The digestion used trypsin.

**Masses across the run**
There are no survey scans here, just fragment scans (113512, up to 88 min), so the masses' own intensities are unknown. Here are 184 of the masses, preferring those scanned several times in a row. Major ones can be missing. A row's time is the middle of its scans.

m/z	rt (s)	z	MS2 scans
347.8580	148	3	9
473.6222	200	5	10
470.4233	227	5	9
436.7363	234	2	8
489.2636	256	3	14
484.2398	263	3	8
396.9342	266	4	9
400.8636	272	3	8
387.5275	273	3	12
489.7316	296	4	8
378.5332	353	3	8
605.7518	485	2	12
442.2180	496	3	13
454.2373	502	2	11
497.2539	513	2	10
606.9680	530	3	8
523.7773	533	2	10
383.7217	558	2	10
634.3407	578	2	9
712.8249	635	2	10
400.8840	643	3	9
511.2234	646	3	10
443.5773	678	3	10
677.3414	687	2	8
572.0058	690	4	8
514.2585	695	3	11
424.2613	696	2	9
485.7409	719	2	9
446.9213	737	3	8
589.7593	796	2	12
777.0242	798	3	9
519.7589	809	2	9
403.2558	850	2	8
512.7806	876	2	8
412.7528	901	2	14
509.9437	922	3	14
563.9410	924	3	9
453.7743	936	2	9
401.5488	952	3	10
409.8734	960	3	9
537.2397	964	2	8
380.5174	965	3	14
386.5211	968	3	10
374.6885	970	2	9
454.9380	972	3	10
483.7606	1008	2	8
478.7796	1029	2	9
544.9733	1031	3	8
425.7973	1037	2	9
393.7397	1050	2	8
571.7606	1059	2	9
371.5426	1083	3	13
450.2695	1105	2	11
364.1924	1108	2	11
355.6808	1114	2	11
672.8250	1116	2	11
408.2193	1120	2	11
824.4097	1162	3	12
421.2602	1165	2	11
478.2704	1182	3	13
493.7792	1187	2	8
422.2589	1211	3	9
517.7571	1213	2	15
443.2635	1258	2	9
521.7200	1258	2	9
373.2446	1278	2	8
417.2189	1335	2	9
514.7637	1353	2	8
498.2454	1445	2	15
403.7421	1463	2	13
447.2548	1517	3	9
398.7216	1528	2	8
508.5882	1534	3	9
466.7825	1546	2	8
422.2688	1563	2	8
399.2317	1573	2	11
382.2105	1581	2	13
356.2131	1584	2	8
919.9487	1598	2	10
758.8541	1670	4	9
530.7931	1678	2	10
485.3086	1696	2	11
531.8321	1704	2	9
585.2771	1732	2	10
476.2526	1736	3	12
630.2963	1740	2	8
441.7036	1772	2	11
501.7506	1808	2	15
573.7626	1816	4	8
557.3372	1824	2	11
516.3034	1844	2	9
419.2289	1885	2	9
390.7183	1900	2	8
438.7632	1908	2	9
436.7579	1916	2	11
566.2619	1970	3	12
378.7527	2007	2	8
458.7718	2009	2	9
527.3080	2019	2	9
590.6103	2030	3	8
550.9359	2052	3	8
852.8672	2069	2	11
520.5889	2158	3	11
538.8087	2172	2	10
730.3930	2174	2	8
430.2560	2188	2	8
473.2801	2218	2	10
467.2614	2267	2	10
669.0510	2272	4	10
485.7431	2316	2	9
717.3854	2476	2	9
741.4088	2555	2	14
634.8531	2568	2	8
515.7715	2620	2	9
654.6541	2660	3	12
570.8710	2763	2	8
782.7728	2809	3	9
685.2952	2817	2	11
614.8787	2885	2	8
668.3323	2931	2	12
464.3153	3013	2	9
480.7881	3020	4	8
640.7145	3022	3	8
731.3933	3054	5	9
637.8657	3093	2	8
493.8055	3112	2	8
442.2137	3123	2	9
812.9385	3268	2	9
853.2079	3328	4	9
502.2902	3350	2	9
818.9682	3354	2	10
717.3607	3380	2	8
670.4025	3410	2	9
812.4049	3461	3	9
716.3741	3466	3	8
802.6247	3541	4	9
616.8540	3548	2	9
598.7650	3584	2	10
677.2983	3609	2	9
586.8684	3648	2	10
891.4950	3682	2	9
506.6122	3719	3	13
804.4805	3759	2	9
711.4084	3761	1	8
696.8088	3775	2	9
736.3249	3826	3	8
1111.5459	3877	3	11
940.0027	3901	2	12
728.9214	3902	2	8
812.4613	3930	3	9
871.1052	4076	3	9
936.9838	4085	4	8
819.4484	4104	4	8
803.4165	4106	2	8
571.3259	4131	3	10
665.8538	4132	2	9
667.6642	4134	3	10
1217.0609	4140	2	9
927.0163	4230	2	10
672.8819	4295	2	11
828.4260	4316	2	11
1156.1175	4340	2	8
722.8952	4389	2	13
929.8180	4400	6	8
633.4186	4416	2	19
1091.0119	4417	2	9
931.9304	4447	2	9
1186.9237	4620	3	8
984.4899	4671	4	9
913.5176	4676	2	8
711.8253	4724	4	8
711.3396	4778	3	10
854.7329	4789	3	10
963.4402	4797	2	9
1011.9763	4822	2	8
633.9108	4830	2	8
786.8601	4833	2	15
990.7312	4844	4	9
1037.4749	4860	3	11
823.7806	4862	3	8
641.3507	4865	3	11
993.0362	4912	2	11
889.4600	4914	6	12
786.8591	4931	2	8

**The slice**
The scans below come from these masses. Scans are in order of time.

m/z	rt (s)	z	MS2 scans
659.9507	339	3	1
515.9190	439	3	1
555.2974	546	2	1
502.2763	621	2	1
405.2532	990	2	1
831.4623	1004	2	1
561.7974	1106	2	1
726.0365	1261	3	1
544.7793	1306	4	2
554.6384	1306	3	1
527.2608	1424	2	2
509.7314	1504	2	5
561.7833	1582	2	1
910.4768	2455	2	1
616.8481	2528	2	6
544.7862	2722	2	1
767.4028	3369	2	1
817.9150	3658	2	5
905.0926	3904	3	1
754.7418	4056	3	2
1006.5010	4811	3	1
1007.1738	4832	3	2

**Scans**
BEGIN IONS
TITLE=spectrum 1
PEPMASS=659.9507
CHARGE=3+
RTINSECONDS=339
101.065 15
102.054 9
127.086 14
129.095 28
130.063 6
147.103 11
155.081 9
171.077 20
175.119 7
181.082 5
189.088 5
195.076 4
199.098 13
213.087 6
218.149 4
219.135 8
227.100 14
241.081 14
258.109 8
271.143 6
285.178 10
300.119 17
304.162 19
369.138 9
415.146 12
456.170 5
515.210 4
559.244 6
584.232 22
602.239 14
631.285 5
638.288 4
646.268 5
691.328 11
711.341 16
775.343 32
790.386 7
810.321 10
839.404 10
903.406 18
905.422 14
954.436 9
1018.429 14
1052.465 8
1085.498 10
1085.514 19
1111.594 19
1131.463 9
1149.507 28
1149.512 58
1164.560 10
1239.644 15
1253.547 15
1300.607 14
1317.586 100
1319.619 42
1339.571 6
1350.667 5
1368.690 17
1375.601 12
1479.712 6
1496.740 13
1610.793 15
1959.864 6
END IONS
Marked peaks: y10 1149.507 | b5-H2O 584.232 | y10-CH4SO 1085.514 | y2-NH3²⁺ 101.065 | y8 905.422 | b2-NH3 241.081 | b5 602.239 | y12 1375.601 | y6 691.328 | b7-H2O 810.321 | immonium E 102.054 | b3-H2O 369.138 | y9 1052.465 | b2 258.109 | y7 790.386 | b4-H2O 456.170 | prec-CH4SO³⁺ 638.288 | y2 218.149
Hits:
  QEESQPEPM(ox)DVDDDKAK isolated at M+1 (prob. 0.95)

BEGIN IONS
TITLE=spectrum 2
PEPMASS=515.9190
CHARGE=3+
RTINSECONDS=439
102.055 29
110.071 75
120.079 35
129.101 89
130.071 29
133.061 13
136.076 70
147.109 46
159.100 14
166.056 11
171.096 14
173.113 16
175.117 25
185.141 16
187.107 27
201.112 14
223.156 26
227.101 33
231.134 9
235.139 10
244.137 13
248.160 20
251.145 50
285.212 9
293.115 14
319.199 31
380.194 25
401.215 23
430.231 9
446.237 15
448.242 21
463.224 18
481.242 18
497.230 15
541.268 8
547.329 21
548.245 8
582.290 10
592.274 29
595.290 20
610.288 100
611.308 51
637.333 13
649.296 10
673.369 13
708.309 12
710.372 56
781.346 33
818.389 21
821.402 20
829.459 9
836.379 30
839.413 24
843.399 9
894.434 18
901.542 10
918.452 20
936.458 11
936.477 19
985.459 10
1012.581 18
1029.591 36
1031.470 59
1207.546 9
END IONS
Marked peaks: b5 610.288 | immonium H 110.071 | immonium Y 136.076 | y6 710.372 | y5 611.308 | int(EP) 227.101 | y3 319.199 | b7 836.379 | b5-H2O 592.274 | immonium E 102.055 | a2 223.156 | b3 380.194 | y7 839.413 | y4 448.242 | y7-H2O 821.402 | y2 248.160 | y8-H2O 918.452 | b4-H2O 463.224 | b4 481.242 | int(YE) 293.115 | y8 936.458 | a5 582.290 | y2-NH3 231.134 | y4-H2O 430.231
Hits:
  IHETEPEVYEATK (prob. 0.99)

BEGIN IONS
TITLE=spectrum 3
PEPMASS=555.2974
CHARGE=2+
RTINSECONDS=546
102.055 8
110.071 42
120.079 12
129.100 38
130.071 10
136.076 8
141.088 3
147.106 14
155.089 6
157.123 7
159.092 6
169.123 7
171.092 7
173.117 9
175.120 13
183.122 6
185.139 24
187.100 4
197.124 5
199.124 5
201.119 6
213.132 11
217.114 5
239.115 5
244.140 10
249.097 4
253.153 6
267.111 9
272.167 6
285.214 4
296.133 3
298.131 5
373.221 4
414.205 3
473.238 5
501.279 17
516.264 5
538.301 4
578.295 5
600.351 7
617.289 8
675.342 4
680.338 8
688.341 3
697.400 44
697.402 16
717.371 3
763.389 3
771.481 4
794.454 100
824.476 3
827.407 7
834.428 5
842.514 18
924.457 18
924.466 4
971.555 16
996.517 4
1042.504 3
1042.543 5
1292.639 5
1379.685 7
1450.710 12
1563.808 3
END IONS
Marked peaks: y8 794.454 | y7 697.400 | y5 501.279 | y1 175.120 | y6 600.351 | b9 834.428 | y10 996.517 | y3 373.221
Hits:
  LSDPPVGAPTR (prob. 0.90)

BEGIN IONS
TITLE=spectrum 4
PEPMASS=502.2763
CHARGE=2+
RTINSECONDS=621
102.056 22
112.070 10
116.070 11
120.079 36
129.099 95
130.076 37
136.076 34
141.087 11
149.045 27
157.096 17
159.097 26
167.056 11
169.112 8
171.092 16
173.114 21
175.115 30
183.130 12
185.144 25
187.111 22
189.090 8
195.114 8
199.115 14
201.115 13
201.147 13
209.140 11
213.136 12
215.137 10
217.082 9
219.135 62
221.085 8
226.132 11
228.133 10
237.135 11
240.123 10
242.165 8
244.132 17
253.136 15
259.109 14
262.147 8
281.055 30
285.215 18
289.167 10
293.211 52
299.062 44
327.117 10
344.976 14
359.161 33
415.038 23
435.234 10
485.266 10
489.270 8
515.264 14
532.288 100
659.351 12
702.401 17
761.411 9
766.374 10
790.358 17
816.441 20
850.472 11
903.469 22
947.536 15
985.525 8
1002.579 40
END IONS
Marked peaks: y4 532.288 | immonium Y 136.076 | b2 187.111 | y8 903.469 | y7 816.441 | y6 702.401 | y4-NH3 515.264 | y3 435.234
Hits:
  VSNGLPPYR isolated at M+1 (prob. 0.99)

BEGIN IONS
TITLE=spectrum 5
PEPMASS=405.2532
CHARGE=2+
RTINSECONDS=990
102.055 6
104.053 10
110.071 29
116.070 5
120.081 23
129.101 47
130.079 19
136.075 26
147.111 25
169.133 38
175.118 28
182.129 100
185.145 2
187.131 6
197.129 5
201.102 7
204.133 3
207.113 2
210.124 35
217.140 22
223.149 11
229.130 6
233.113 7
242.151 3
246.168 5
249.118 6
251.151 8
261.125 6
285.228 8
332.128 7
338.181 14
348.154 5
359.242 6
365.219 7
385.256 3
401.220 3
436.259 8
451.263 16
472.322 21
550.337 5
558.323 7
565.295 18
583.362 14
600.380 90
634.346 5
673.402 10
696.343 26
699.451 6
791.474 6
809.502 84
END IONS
Marked peaks: no ion series assigned
Hits: no confident match

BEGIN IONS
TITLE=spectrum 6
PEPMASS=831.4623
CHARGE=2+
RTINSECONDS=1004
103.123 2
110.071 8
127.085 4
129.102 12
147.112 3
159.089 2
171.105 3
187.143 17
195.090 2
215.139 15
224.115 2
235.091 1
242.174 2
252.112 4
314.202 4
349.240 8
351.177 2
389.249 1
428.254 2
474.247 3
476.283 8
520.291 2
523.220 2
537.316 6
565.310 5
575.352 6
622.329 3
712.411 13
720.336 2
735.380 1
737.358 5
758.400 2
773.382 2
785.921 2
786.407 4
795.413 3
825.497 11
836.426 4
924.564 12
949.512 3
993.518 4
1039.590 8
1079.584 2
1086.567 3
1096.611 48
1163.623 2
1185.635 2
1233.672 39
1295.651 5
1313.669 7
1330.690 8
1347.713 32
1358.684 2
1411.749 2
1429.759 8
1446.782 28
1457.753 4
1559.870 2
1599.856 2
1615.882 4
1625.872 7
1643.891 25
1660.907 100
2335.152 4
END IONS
Marked peaks: prec 1660.907 | y10 1096.611 | y11 1233.672 | y12 1347.713 | y13 1446.782 | a2 187.143 | b2 215.139 | y6 712.411 | y8 924.564 | y7 825.497 | y12-NH3 1330.690 | y9 1039.590 | immonium H 110.071 | y13-NH3 1429.759 | y4 476.283 | y5 575.352 | a5 537.316 | b7 737.358 | b5 565.310 | b8 836.426 | int(NH) 252.112 | b10 1086.567 | b9 949.512 | b6 622.329 | y14 1559.870 | b11 1185.635 | y10-NH3 1079.584 | int(VNH) 351.177 | b4 428.254 | int(NH-CO) 224.115 | b7-NH3 720.336 | y3 389.249
Hits:
  TIVNHGDVLHVSTLR isolated at M+1 (prob. 0.99)

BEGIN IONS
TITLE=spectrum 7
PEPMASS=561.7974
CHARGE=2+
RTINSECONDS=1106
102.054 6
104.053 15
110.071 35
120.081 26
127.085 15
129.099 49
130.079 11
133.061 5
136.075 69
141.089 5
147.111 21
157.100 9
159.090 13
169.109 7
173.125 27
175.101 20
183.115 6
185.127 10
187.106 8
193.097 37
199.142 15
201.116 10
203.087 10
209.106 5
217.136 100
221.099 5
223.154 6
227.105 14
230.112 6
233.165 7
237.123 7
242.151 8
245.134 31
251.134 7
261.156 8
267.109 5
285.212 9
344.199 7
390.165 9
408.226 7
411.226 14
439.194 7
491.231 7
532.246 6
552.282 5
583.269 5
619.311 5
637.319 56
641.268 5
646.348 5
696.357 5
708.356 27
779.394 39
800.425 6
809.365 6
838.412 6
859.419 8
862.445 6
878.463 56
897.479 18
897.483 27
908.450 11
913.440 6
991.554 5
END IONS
Marked peaks: a2 217.136 | immonium Y 136.075 | y5 637.319 | y8 878.463 | y7 779.394 | b2 245.134 | y6 708.356 | y1 147.111 | immonium M 104.053 | y3 411.226 | int(PEY) 390.165 | int(VAA) 242.151 | b3 344.199 | immonium E 102.054 | y5-H2O 619.311 | y9 991.554
Hits:
  MIVAAPEYTK (prob. 0.99)

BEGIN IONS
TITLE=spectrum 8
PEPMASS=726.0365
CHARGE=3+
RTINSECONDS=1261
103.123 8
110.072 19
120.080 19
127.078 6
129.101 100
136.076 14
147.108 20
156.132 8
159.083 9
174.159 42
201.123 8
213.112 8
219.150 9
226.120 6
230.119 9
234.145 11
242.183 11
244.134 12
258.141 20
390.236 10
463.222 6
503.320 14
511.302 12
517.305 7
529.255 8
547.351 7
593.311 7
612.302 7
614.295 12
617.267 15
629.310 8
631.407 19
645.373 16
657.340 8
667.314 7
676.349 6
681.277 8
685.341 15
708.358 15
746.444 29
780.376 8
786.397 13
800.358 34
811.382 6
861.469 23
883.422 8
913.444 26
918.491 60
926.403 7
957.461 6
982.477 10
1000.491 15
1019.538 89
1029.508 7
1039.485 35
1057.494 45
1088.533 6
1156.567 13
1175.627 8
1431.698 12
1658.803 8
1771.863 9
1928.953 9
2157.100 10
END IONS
Marked peaks: y10 1019.538 | y9 918.491 | b10 1057.494 | b10-H2O 1039.485 | b7 800.358 | y7 746.444 | b8 913.444 | y8 861.469 | immonium F 120.080 | immonium H 110.072 | y5 503.320 | b11 1156.567 | b5 614.295 | y2 234.145 | y4 390.236 | a2 219.150 | y19 1928.953 | b10²⁺ 529.255 | b12²⁺ 629.310 | int(LS) 201.123 | y12 1175.627 | y20-H2O²⁺ 1029.508
Hits:
  VFTHEADLSGVTGDN(deam)KLGVSK isolated at M+1 (prob. 0.90)

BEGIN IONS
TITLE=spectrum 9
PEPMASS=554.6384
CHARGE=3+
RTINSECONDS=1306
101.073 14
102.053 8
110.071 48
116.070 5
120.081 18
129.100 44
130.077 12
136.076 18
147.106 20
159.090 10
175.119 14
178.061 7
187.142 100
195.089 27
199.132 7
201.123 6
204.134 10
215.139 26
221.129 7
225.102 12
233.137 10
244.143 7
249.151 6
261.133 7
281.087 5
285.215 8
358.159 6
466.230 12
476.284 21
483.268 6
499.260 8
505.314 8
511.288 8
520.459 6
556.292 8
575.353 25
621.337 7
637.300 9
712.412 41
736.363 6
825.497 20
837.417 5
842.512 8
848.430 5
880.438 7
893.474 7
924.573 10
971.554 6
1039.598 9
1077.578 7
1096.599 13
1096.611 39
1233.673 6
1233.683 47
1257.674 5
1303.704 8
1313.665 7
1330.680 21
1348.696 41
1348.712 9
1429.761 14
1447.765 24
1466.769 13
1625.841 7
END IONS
Marked peaks: a2 187.142 | immonium H 110.071 | y6 712.412 | y12 1348.696 | y10 1096.611 | int(HG) 195.089 | b2 215.139 | y5 575.353 | y13 1447.765 | y4 476.284 | y12-H2O 1330.680 | y7 825.497 | y13-H2O 1429.761 | y1 175.119 | y8 924.573 | y9 1039.598 | y9-H2O²⁺ 511.288 | y11 1233.673 | b8 837.417
Hits:
  TIVN(deam)HGDVLHVSTLR (prob. 0.95)

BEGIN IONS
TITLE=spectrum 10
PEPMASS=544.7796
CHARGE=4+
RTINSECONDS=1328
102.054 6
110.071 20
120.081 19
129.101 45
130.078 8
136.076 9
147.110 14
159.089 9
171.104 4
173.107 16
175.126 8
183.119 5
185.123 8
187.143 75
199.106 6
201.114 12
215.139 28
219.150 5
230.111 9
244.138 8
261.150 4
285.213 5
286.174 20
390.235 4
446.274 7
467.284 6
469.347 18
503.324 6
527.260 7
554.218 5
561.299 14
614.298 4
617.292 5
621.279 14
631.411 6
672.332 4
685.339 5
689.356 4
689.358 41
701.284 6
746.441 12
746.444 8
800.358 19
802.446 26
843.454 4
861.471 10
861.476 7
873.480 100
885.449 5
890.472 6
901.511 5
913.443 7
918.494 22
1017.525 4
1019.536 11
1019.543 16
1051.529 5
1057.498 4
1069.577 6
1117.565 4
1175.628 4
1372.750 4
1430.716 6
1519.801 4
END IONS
Marked peaks: y1-H2O 129.101 | y9 918.494 | immonium H 110.071 | b7 800.358 | immonium F 120.081 | y1 147.110 | y7 746.441 | y10 1019.536 | y8 861.471 | b8 913.443 | immonium E 102.054 | y6 631.411 | y5 503.324 | a2 219.150 | b6 685.339 | a8 885.449 | y4 390.235 | b10 1057.498 | y12 1175.628 | b5 614.298 | y8-H2O 843.454
Hits:
  VFTHEADLSGVTGDN(deam)KLGVSK isolated at M+1 (prob. 0.90)

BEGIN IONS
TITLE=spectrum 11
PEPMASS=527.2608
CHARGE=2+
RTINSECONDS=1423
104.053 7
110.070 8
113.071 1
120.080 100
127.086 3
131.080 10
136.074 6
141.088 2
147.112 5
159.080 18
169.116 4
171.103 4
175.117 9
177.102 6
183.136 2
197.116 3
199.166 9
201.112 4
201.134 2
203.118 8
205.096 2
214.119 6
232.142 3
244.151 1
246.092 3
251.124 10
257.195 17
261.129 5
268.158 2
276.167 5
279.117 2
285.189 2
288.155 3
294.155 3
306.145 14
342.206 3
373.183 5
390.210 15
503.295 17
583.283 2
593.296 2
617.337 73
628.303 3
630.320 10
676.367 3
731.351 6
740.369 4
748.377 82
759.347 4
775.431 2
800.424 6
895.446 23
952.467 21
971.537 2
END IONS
Marked peaks: immonium F 120.080 | y6 748.377 | y5 617.337 | y7 895.446 | y8 952.467 | y4 503.295 | y3 390.210 | b3 306.145 | a2 131.080 | int(FM-CO) 251.124 | y1 175.117 | immonium M 104.053 | y6-NH3 731.351 | int(GF-CO) 177.102 | y3-NH3 373.183 | y2 276.167 | int(MN) 246.092 | int(FM) 279.117 | int(GF) 205.096
Hits:
  TGFMNLNTR (prob. 0.99)

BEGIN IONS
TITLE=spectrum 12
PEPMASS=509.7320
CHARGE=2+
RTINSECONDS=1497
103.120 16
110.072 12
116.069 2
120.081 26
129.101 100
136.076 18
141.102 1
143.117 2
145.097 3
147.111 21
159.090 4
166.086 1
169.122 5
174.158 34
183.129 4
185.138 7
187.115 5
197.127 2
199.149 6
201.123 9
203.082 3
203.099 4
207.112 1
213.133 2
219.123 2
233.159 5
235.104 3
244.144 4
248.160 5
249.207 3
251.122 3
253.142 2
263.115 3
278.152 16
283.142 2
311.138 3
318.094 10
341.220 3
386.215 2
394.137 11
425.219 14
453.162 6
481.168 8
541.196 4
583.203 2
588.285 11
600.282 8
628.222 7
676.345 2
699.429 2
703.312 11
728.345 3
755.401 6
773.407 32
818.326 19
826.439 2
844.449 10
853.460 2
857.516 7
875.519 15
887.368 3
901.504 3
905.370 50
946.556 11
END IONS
Marked peaks: y1-H2O 129.101 | y7 905.370 | immonium F 120.081 | y1 147.111 | y6 818.326 | immonium Y 136.076 | y2 278.152 | y3 425.219 | y4 588.285 | y5 703.312 | int(SDD) 318.094 | b2 201.123 | y7-H2O 887.368
Hits:
  LSDDYFMK (prob. 0.99)

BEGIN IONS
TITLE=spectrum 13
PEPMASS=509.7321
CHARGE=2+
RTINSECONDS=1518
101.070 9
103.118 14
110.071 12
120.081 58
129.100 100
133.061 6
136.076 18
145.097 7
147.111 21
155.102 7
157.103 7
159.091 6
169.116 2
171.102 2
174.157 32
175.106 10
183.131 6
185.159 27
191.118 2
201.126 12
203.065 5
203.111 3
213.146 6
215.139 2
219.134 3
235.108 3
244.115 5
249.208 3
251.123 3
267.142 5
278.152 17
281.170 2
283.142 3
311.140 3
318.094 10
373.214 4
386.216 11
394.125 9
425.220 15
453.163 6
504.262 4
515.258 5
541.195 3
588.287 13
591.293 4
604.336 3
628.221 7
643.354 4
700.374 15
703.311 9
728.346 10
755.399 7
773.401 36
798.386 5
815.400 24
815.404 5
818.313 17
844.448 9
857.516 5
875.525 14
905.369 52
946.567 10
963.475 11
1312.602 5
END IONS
The same precursor as scan 12 and at about the same time. Recurring here: scan 12's b2, y1, y2, y3, y4, y5 and y7.
Marked peaks: immonium F 120.081 | y7 905.369 | y1 147.111 | immonium Y 136.076 | y2 278.152 | y3 425.220 | y4 588.287 | b2 201.126 | int(SDD) 318.094 | int(DDY) 394.125 | y5 703.311 | int(DDYF) 541.195
Hits:
  LSDDYFMK (prob. 0.99)

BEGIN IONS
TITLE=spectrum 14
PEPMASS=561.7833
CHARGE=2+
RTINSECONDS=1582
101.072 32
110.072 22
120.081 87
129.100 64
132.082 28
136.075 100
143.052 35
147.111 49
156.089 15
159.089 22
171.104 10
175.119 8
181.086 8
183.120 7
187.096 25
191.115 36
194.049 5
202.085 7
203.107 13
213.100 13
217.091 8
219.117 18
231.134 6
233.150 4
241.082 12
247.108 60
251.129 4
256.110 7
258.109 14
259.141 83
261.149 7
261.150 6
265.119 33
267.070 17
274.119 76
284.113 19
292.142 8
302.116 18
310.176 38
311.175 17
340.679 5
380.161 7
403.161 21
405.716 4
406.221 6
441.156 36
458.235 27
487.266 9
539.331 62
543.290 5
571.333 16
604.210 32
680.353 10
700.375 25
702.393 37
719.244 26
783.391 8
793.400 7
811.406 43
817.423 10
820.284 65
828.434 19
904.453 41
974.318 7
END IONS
Marked peaks: immonium Y 136.075 | immonium F 120.081 | y5 539.331 | y8 904.453 | y6 702.393 | a2 191.115 | b4-H2O 403.161 | b2 219.117 | y7 817.423 | y1 175.119
Hits:
  AFSDYPPLGR (prob. 0.99)

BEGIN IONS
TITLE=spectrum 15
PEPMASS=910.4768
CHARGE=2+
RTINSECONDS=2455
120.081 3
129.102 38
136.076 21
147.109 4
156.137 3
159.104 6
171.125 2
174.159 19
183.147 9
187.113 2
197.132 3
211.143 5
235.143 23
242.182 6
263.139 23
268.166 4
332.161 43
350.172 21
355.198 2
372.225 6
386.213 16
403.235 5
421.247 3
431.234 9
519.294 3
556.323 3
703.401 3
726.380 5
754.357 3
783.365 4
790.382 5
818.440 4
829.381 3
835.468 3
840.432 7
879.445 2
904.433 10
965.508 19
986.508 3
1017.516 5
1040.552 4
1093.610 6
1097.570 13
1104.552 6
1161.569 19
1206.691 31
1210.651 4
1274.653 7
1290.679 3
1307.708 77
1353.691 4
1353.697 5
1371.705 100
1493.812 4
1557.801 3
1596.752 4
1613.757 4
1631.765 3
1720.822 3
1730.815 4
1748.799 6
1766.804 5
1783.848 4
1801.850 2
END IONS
Marked peaks: y13 1371.705 | y13-CH4SO 1307.708 | b3-H2O 332.161 | a2 235.143 | b2 263.139 | b3 350.172 | immonium Y 136.076 | y11 1161.569 | y3 386.213 | y11-CH4SO 1097.570 | y8 904.433 | int(PL-CO) 183.147 | b4-H2O 431.234 | y12 1274.653 | y8-CH4SO 840.432 | y10 1104.552 | int(PL) 211.143 | y7 790.382 | y9 1017.516 | y13-H2O 1353.697 | y12-CH4SO 1210.651 | int(PLG) 268.166 | y10-CH4SO 1040.552 | y15-CH4SO 1493.812 | y5 556.323 | y15 1557.801 | int(PLGS) 355.198
Hits:
  YVSVPLGSINSM(ox)GLPNR (prob. 0.99)

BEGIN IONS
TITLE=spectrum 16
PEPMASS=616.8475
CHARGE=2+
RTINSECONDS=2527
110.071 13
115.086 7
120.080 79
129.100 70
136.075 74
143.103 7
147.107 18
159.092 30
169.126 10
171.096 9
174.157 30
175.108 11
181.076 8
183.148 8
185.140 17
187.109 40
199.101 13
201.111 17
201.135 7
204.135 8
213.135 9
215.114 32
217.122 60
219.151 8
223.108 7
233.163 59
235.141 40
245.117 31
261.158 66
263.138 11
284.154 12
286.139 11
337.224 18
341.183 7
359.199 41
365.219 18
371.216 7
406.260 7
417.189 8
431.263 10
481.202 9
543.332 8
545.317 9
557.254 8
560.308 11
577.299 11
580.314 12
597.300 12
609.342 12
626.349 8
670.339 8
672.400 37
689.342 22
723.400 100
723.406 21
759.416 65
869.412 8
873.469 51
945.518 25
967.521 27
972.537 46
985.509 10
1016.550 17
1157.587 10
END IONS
Marked peaks: immonium F 120.080 | b2 261.158 | a2 233.163 | y8 873.469 | y9 972.537 | y2-NH3 187.109 | y6 689.342 | y5 560.308 | y4 431.263 | y2 204.135
Hits:
  IFVLAEENLGK (prob. 0.99)

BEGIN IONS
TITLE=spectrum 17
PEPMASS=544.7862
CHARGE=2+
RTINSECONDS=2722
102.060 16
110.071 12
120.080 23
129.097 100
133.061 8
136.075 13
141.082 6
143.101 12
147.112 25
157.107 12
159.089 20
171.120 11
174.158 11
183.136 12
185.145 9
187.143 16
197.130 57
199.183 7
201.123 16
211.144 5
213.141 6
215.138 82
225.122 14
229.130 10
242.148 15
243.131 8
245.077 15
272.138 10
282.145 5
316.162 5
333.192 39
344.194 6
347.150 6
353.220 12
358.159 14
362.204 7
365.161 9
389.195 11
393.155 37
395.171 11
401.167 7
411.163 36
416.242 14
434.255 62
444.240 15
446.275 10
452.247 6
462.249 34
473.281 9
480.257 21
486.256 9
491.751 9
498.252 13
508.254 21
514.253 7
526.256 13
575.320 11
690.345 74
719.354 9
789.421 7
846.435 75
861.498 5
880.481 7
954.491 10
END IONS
Marked peaks: a2 215.138 | y7 846.435 | y5 690.345 | y2 333.192 | y1 147.112 | y8²⁺ 480.257 | immonium W 159.089 | int(DEL) 358.159 | b2-H2O 225.122 | y4 575.320 | y3 446.275 | a5 486.256 | b2 243.131 | b5 514.253 | y6 789.421 | int(GVDE) 401.167 | b3-H2O 282.145 | y2-NH3 316.162
Hits:
  EIGVDELWK (prob. 0.99)

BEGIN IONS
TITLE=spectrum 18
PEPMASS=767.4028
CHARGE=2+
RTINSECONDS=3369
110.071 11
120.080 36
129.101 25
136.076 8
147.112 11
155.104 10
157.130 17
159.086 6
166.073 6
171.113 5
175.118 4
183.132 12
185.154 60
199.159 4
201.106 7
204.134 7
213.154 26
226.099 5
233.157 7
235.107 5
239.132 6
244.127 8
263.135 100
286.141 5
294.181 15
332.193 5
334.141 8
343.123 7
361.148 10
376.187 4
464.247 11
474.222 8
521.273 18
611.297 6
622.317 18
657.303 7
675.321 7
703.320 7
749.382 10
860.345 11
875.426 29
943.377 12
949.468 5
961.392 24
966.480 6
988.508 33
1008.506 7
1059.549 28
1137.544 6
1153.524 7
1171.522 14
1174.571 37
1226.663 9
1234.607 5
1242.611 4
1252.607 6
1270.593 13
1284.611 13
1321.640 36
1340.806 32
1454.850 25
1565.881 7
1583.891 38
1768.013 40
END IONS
Marked peaks: y12 1174.571 | y13 1321.640 | immonium F 120.080 | y10 988.508 | y9 875.426 | y11 1059.549 | y1-H2O 129.101 | y5 521.273 | y6 622.317 | y4 464.247 | y1 147.112 | immonium Y 136.076 | int(FDA) 334.141 | y2 204.134 | int(LFD) 376.187
Hits:
  VLFDALN(-nh3)GVTGPYGK (prob. 0.70)

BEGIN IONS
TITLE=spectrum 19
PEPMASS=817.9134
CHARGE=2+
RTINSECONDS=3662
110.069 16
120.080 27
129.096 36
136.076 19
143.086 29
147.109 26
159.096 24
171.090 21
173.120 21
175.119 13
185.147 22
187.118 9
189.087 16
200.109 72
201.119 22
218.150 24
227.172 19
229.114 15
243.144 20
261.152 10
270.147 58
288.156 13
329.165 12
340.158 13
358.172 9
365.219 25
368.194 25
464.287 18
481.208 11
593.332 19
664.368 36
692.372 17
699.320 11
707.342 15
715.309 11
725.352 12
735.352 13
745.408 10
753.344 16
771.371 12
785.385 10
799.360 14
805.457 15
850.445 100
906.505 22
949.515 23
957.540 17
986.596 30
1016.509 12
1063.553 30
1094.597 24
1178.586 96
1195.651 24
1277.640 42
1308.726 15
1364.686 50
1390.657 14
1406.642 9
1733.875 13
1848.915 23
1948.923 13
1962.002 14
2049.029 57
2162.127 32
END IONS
Marked peaks: y7 850.445 | y10 1178.586 | y12 1364.686 | y6 664.368 | y9 1063.553 | immonium F 120.080 | y3 365.219 | y2 218.150 | y8 949.515 | y5 593.332 | y4 464.287 | b5-H2O 340.158 | b9 785.385 | b5 358.172
Hits:
  AAGASVDNVWAEVFAK (prob. 0.99)

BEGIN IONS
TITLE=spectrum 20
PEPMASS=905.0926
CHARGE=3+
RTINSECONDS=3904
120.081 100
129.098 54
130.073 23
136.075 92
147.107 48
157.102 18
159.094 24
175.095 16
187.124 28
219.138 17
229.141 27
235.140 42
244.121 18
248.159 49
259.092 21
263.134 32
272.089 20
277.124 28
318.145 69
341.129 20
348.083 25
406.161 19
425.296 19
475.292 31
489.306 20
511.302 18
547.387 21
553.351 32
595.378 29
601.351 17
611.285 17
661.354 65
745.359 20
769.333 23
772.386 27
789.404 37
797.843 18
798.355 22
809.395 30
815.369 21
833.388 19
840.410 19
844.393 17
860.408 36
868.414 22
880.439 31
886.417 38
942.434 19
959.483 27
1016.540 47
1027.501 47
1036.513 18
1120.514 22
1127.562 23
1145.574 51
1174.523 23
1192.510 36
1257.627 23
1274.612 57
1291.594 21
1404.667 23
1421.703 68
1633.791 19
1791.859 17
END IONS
Marked peaks: immonium F 120.081 | y12 1421.703 | y6 661.354 | y11 1274.612 | y10 1145.574 | y2 248.159 | y9 1016.540 | y8-NH3 886.417 | y7 789.404 | b15 1192.510 | y4 475.292 | y7-NH3 772.386 | y4-H2O²⁺ 229.141 | y10-H2O 1127.562 | y12-NH3 1404.667 | b16 1291.594 | b3-H2O 272.089 | int(FEE) 406.161
Hits:
  DSSSAGGSSTGGIGAVFEELNQGENITK isolated at M+1 (prob. 0.90)

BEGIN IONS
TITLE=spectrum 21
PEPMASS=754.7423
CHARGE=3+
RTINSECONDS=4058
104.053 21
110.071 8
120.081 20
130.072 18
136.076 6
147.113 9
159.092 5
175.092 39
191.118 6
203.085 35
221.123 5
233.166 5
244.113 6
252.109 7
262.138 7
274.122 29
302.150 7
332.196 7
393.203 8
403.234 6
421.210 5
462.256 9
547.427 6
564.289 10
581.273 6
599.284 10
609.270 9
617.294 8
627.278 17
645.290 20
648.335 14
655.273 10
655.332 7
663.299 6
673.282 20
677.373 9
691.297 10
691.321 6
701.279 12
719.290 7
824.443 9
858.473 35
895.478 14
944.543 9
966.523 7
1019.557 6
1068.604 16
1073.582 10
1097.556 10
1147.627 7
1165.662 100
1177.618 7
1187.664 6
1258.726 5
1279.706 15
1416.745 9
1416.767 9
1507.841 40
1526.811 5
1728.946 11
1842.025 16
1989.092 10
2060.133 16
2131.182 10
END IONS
Marked peaks: y10 1165.662 | a2 175.092 | y7 858.473 | b2 203.085 | b3 274.122 | immonium M 104.053 | immonium F 120.081 | y9 1068.604 | y16 1842.025 | y18 2060.133 | y11 1279.706 | y5 648.335 | y15 1728.946 | y17 1989.092 | y19 2131.182 | b10 1097.556 | y12 1416.767 | y4 462.256 | y1 147.113 | immonium H 110.071 | int(AFL) 332.196 | int(HN) 252.109 | y2 262.138 | int(AAFL) 403.234 | y13-H2O 1526.811 | immonium W 159.092
Hits:
  MAAFLALQHNPPLPIWSLDK (prob. 0.99)

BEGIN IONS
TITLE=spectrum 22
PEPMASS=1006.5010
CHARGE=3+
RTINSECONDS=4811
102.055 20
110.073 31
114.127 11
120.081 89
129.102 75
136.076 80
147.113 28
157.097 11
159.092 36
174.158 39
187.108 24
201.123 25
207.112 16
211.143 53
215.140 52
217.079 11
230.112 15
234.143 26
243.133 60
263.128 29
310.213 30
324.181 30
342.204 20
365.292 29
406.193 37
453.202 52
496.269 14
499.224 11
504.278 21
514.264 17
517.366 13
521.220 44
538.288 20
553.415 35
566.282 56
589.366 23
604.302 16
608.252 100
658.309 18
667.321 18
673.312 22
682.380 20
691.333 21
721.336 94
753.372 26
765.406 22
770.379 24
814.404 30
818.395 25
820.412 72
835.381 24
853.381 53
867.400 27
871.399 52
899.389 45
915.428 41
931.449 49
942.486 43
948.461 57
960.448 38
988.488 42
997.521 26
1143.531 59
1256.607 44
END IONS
Marked peaks: y6 608.252 | y7 721.336 | immonium F 120.081 | immonium Y 136.076 | y1-H2O 129.102 | y8 820.412 | b2 243.133 | b10 1143.531 | y9 948.461 | int(PPEEI) 566.282 | int(IP) 211.143 | a2 215.140 | int(PPEE) 453.202 | y9-NH3 931.449 | b11 1256.607 | y5 521.220 | y4 406.193 | int(PLV) 310.213 | y1 147.113 | y2 234.143 | int(LS) 201.123 | b7-H2O 770.379 | b6-H2O 673.312 | b6 691.333 | a1 102.055 | b3 342.204 | b5 604.302
Hits:
  EIVFDSPPEEIPLVYNNLQVLSN(deam)GDSK (prob. 0.98)

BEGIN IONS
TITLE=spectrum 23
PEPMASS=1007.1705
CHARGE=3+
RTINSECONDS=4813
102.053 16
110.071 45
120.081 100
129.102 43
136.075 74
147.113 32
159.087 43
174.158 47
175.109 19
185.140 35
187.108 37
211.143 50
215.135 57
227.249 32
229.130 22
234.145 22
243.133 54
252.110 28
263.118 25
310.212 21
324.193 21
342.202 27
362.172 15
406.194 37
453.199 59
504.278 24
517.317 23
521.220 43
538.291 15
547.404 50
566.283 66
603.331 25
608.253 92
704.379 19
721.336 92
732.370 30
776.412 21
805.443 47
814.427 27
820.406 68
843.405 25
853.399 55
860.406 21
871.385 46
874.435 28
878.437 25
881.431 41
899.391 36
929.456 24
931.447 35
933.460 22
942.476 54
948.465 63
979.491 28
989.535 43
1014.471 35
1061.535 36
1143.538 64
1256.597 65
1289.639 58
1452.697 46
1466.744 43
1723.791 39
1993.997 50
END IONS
Marked peaks: immonium F 120.081 | y6 608.253 | y7 721.336 | immonium Y 136.075 | y8 820.406 | int(PPEEI) 566.283 | b11 1256.597 | y9 948.465 | int(PPEE) 453.199 | y12 1289.639 | b2 243.133 | int(IP) 211.143 | y13 1452.697 | y5 521.220 | y1-H2O 129.102 | b13 1466.744 | y4 406.194 | y10 1061.535 | b9 1014.471 | y9-NH3 931.447 | y1 147.113 | y5-H2O²⁺ 252.110 | b3 342.202 | y2 234.145 | b3-H2O 324.193 | int(PLV) 310.212 | int(VFD) 362.172
Hits:
  EIVFDSPPEEIPLVYNNLQVLSN(deam)GDSK isolated at M+2 (prob. 0.80)

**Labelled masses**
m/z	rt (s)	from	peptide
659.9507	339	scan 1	QEESQPEPM(ox)DVDDDKAK isolated at M+1
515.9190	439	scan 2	IHETEPEVYEATK
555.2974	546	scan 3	LSDPPVGAPTR
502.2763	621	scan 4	VSNGLPPYR isolated at M+1
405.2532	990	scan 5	unknown
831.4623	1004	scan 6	TIVNHGDVLHVSTLR isolated at M+1
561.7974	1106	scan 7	MIVAAPEYTK
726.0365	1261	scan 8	VFTHEADLSGVTGDN(deam)KLGVSK isolated at M+1
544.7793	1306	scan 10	VFTHEADLSGVTGDN(deam)KLGVSK isolated at M+1
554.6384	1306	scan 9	TIVN(deam)HGDVLHVSTLR
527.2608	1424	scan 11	TGFMNLNTR
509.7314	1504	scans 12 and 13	LSDDYFMK
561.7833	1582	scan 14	AFSDYPPLGR
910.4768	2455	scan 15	YVSVPLGSINSM(ox)GLPNR
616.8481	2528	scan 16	IFVLAEENLGK
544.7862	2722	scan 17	EIGVDELWK
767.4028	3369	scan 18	VLFDALN(-nh3)GVTGPYGK (uncertain)
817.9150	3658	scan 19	AAGASVDNVWAEVFAK
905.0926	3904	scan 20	DSSSAGGSSTGGIGAVFEELNQGENITK isolated at M+1
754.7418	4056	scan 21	MAAFLALQHNPPLPIWSLDK
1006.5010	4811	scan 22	EIVFDSPPEEIPLVYNNLQVLSN(deam)GDSK
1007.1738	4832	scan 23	EIVFDSPPEEIPLVYNNLQVLSN(deam)GDSK isolated at M+2 (uncertain)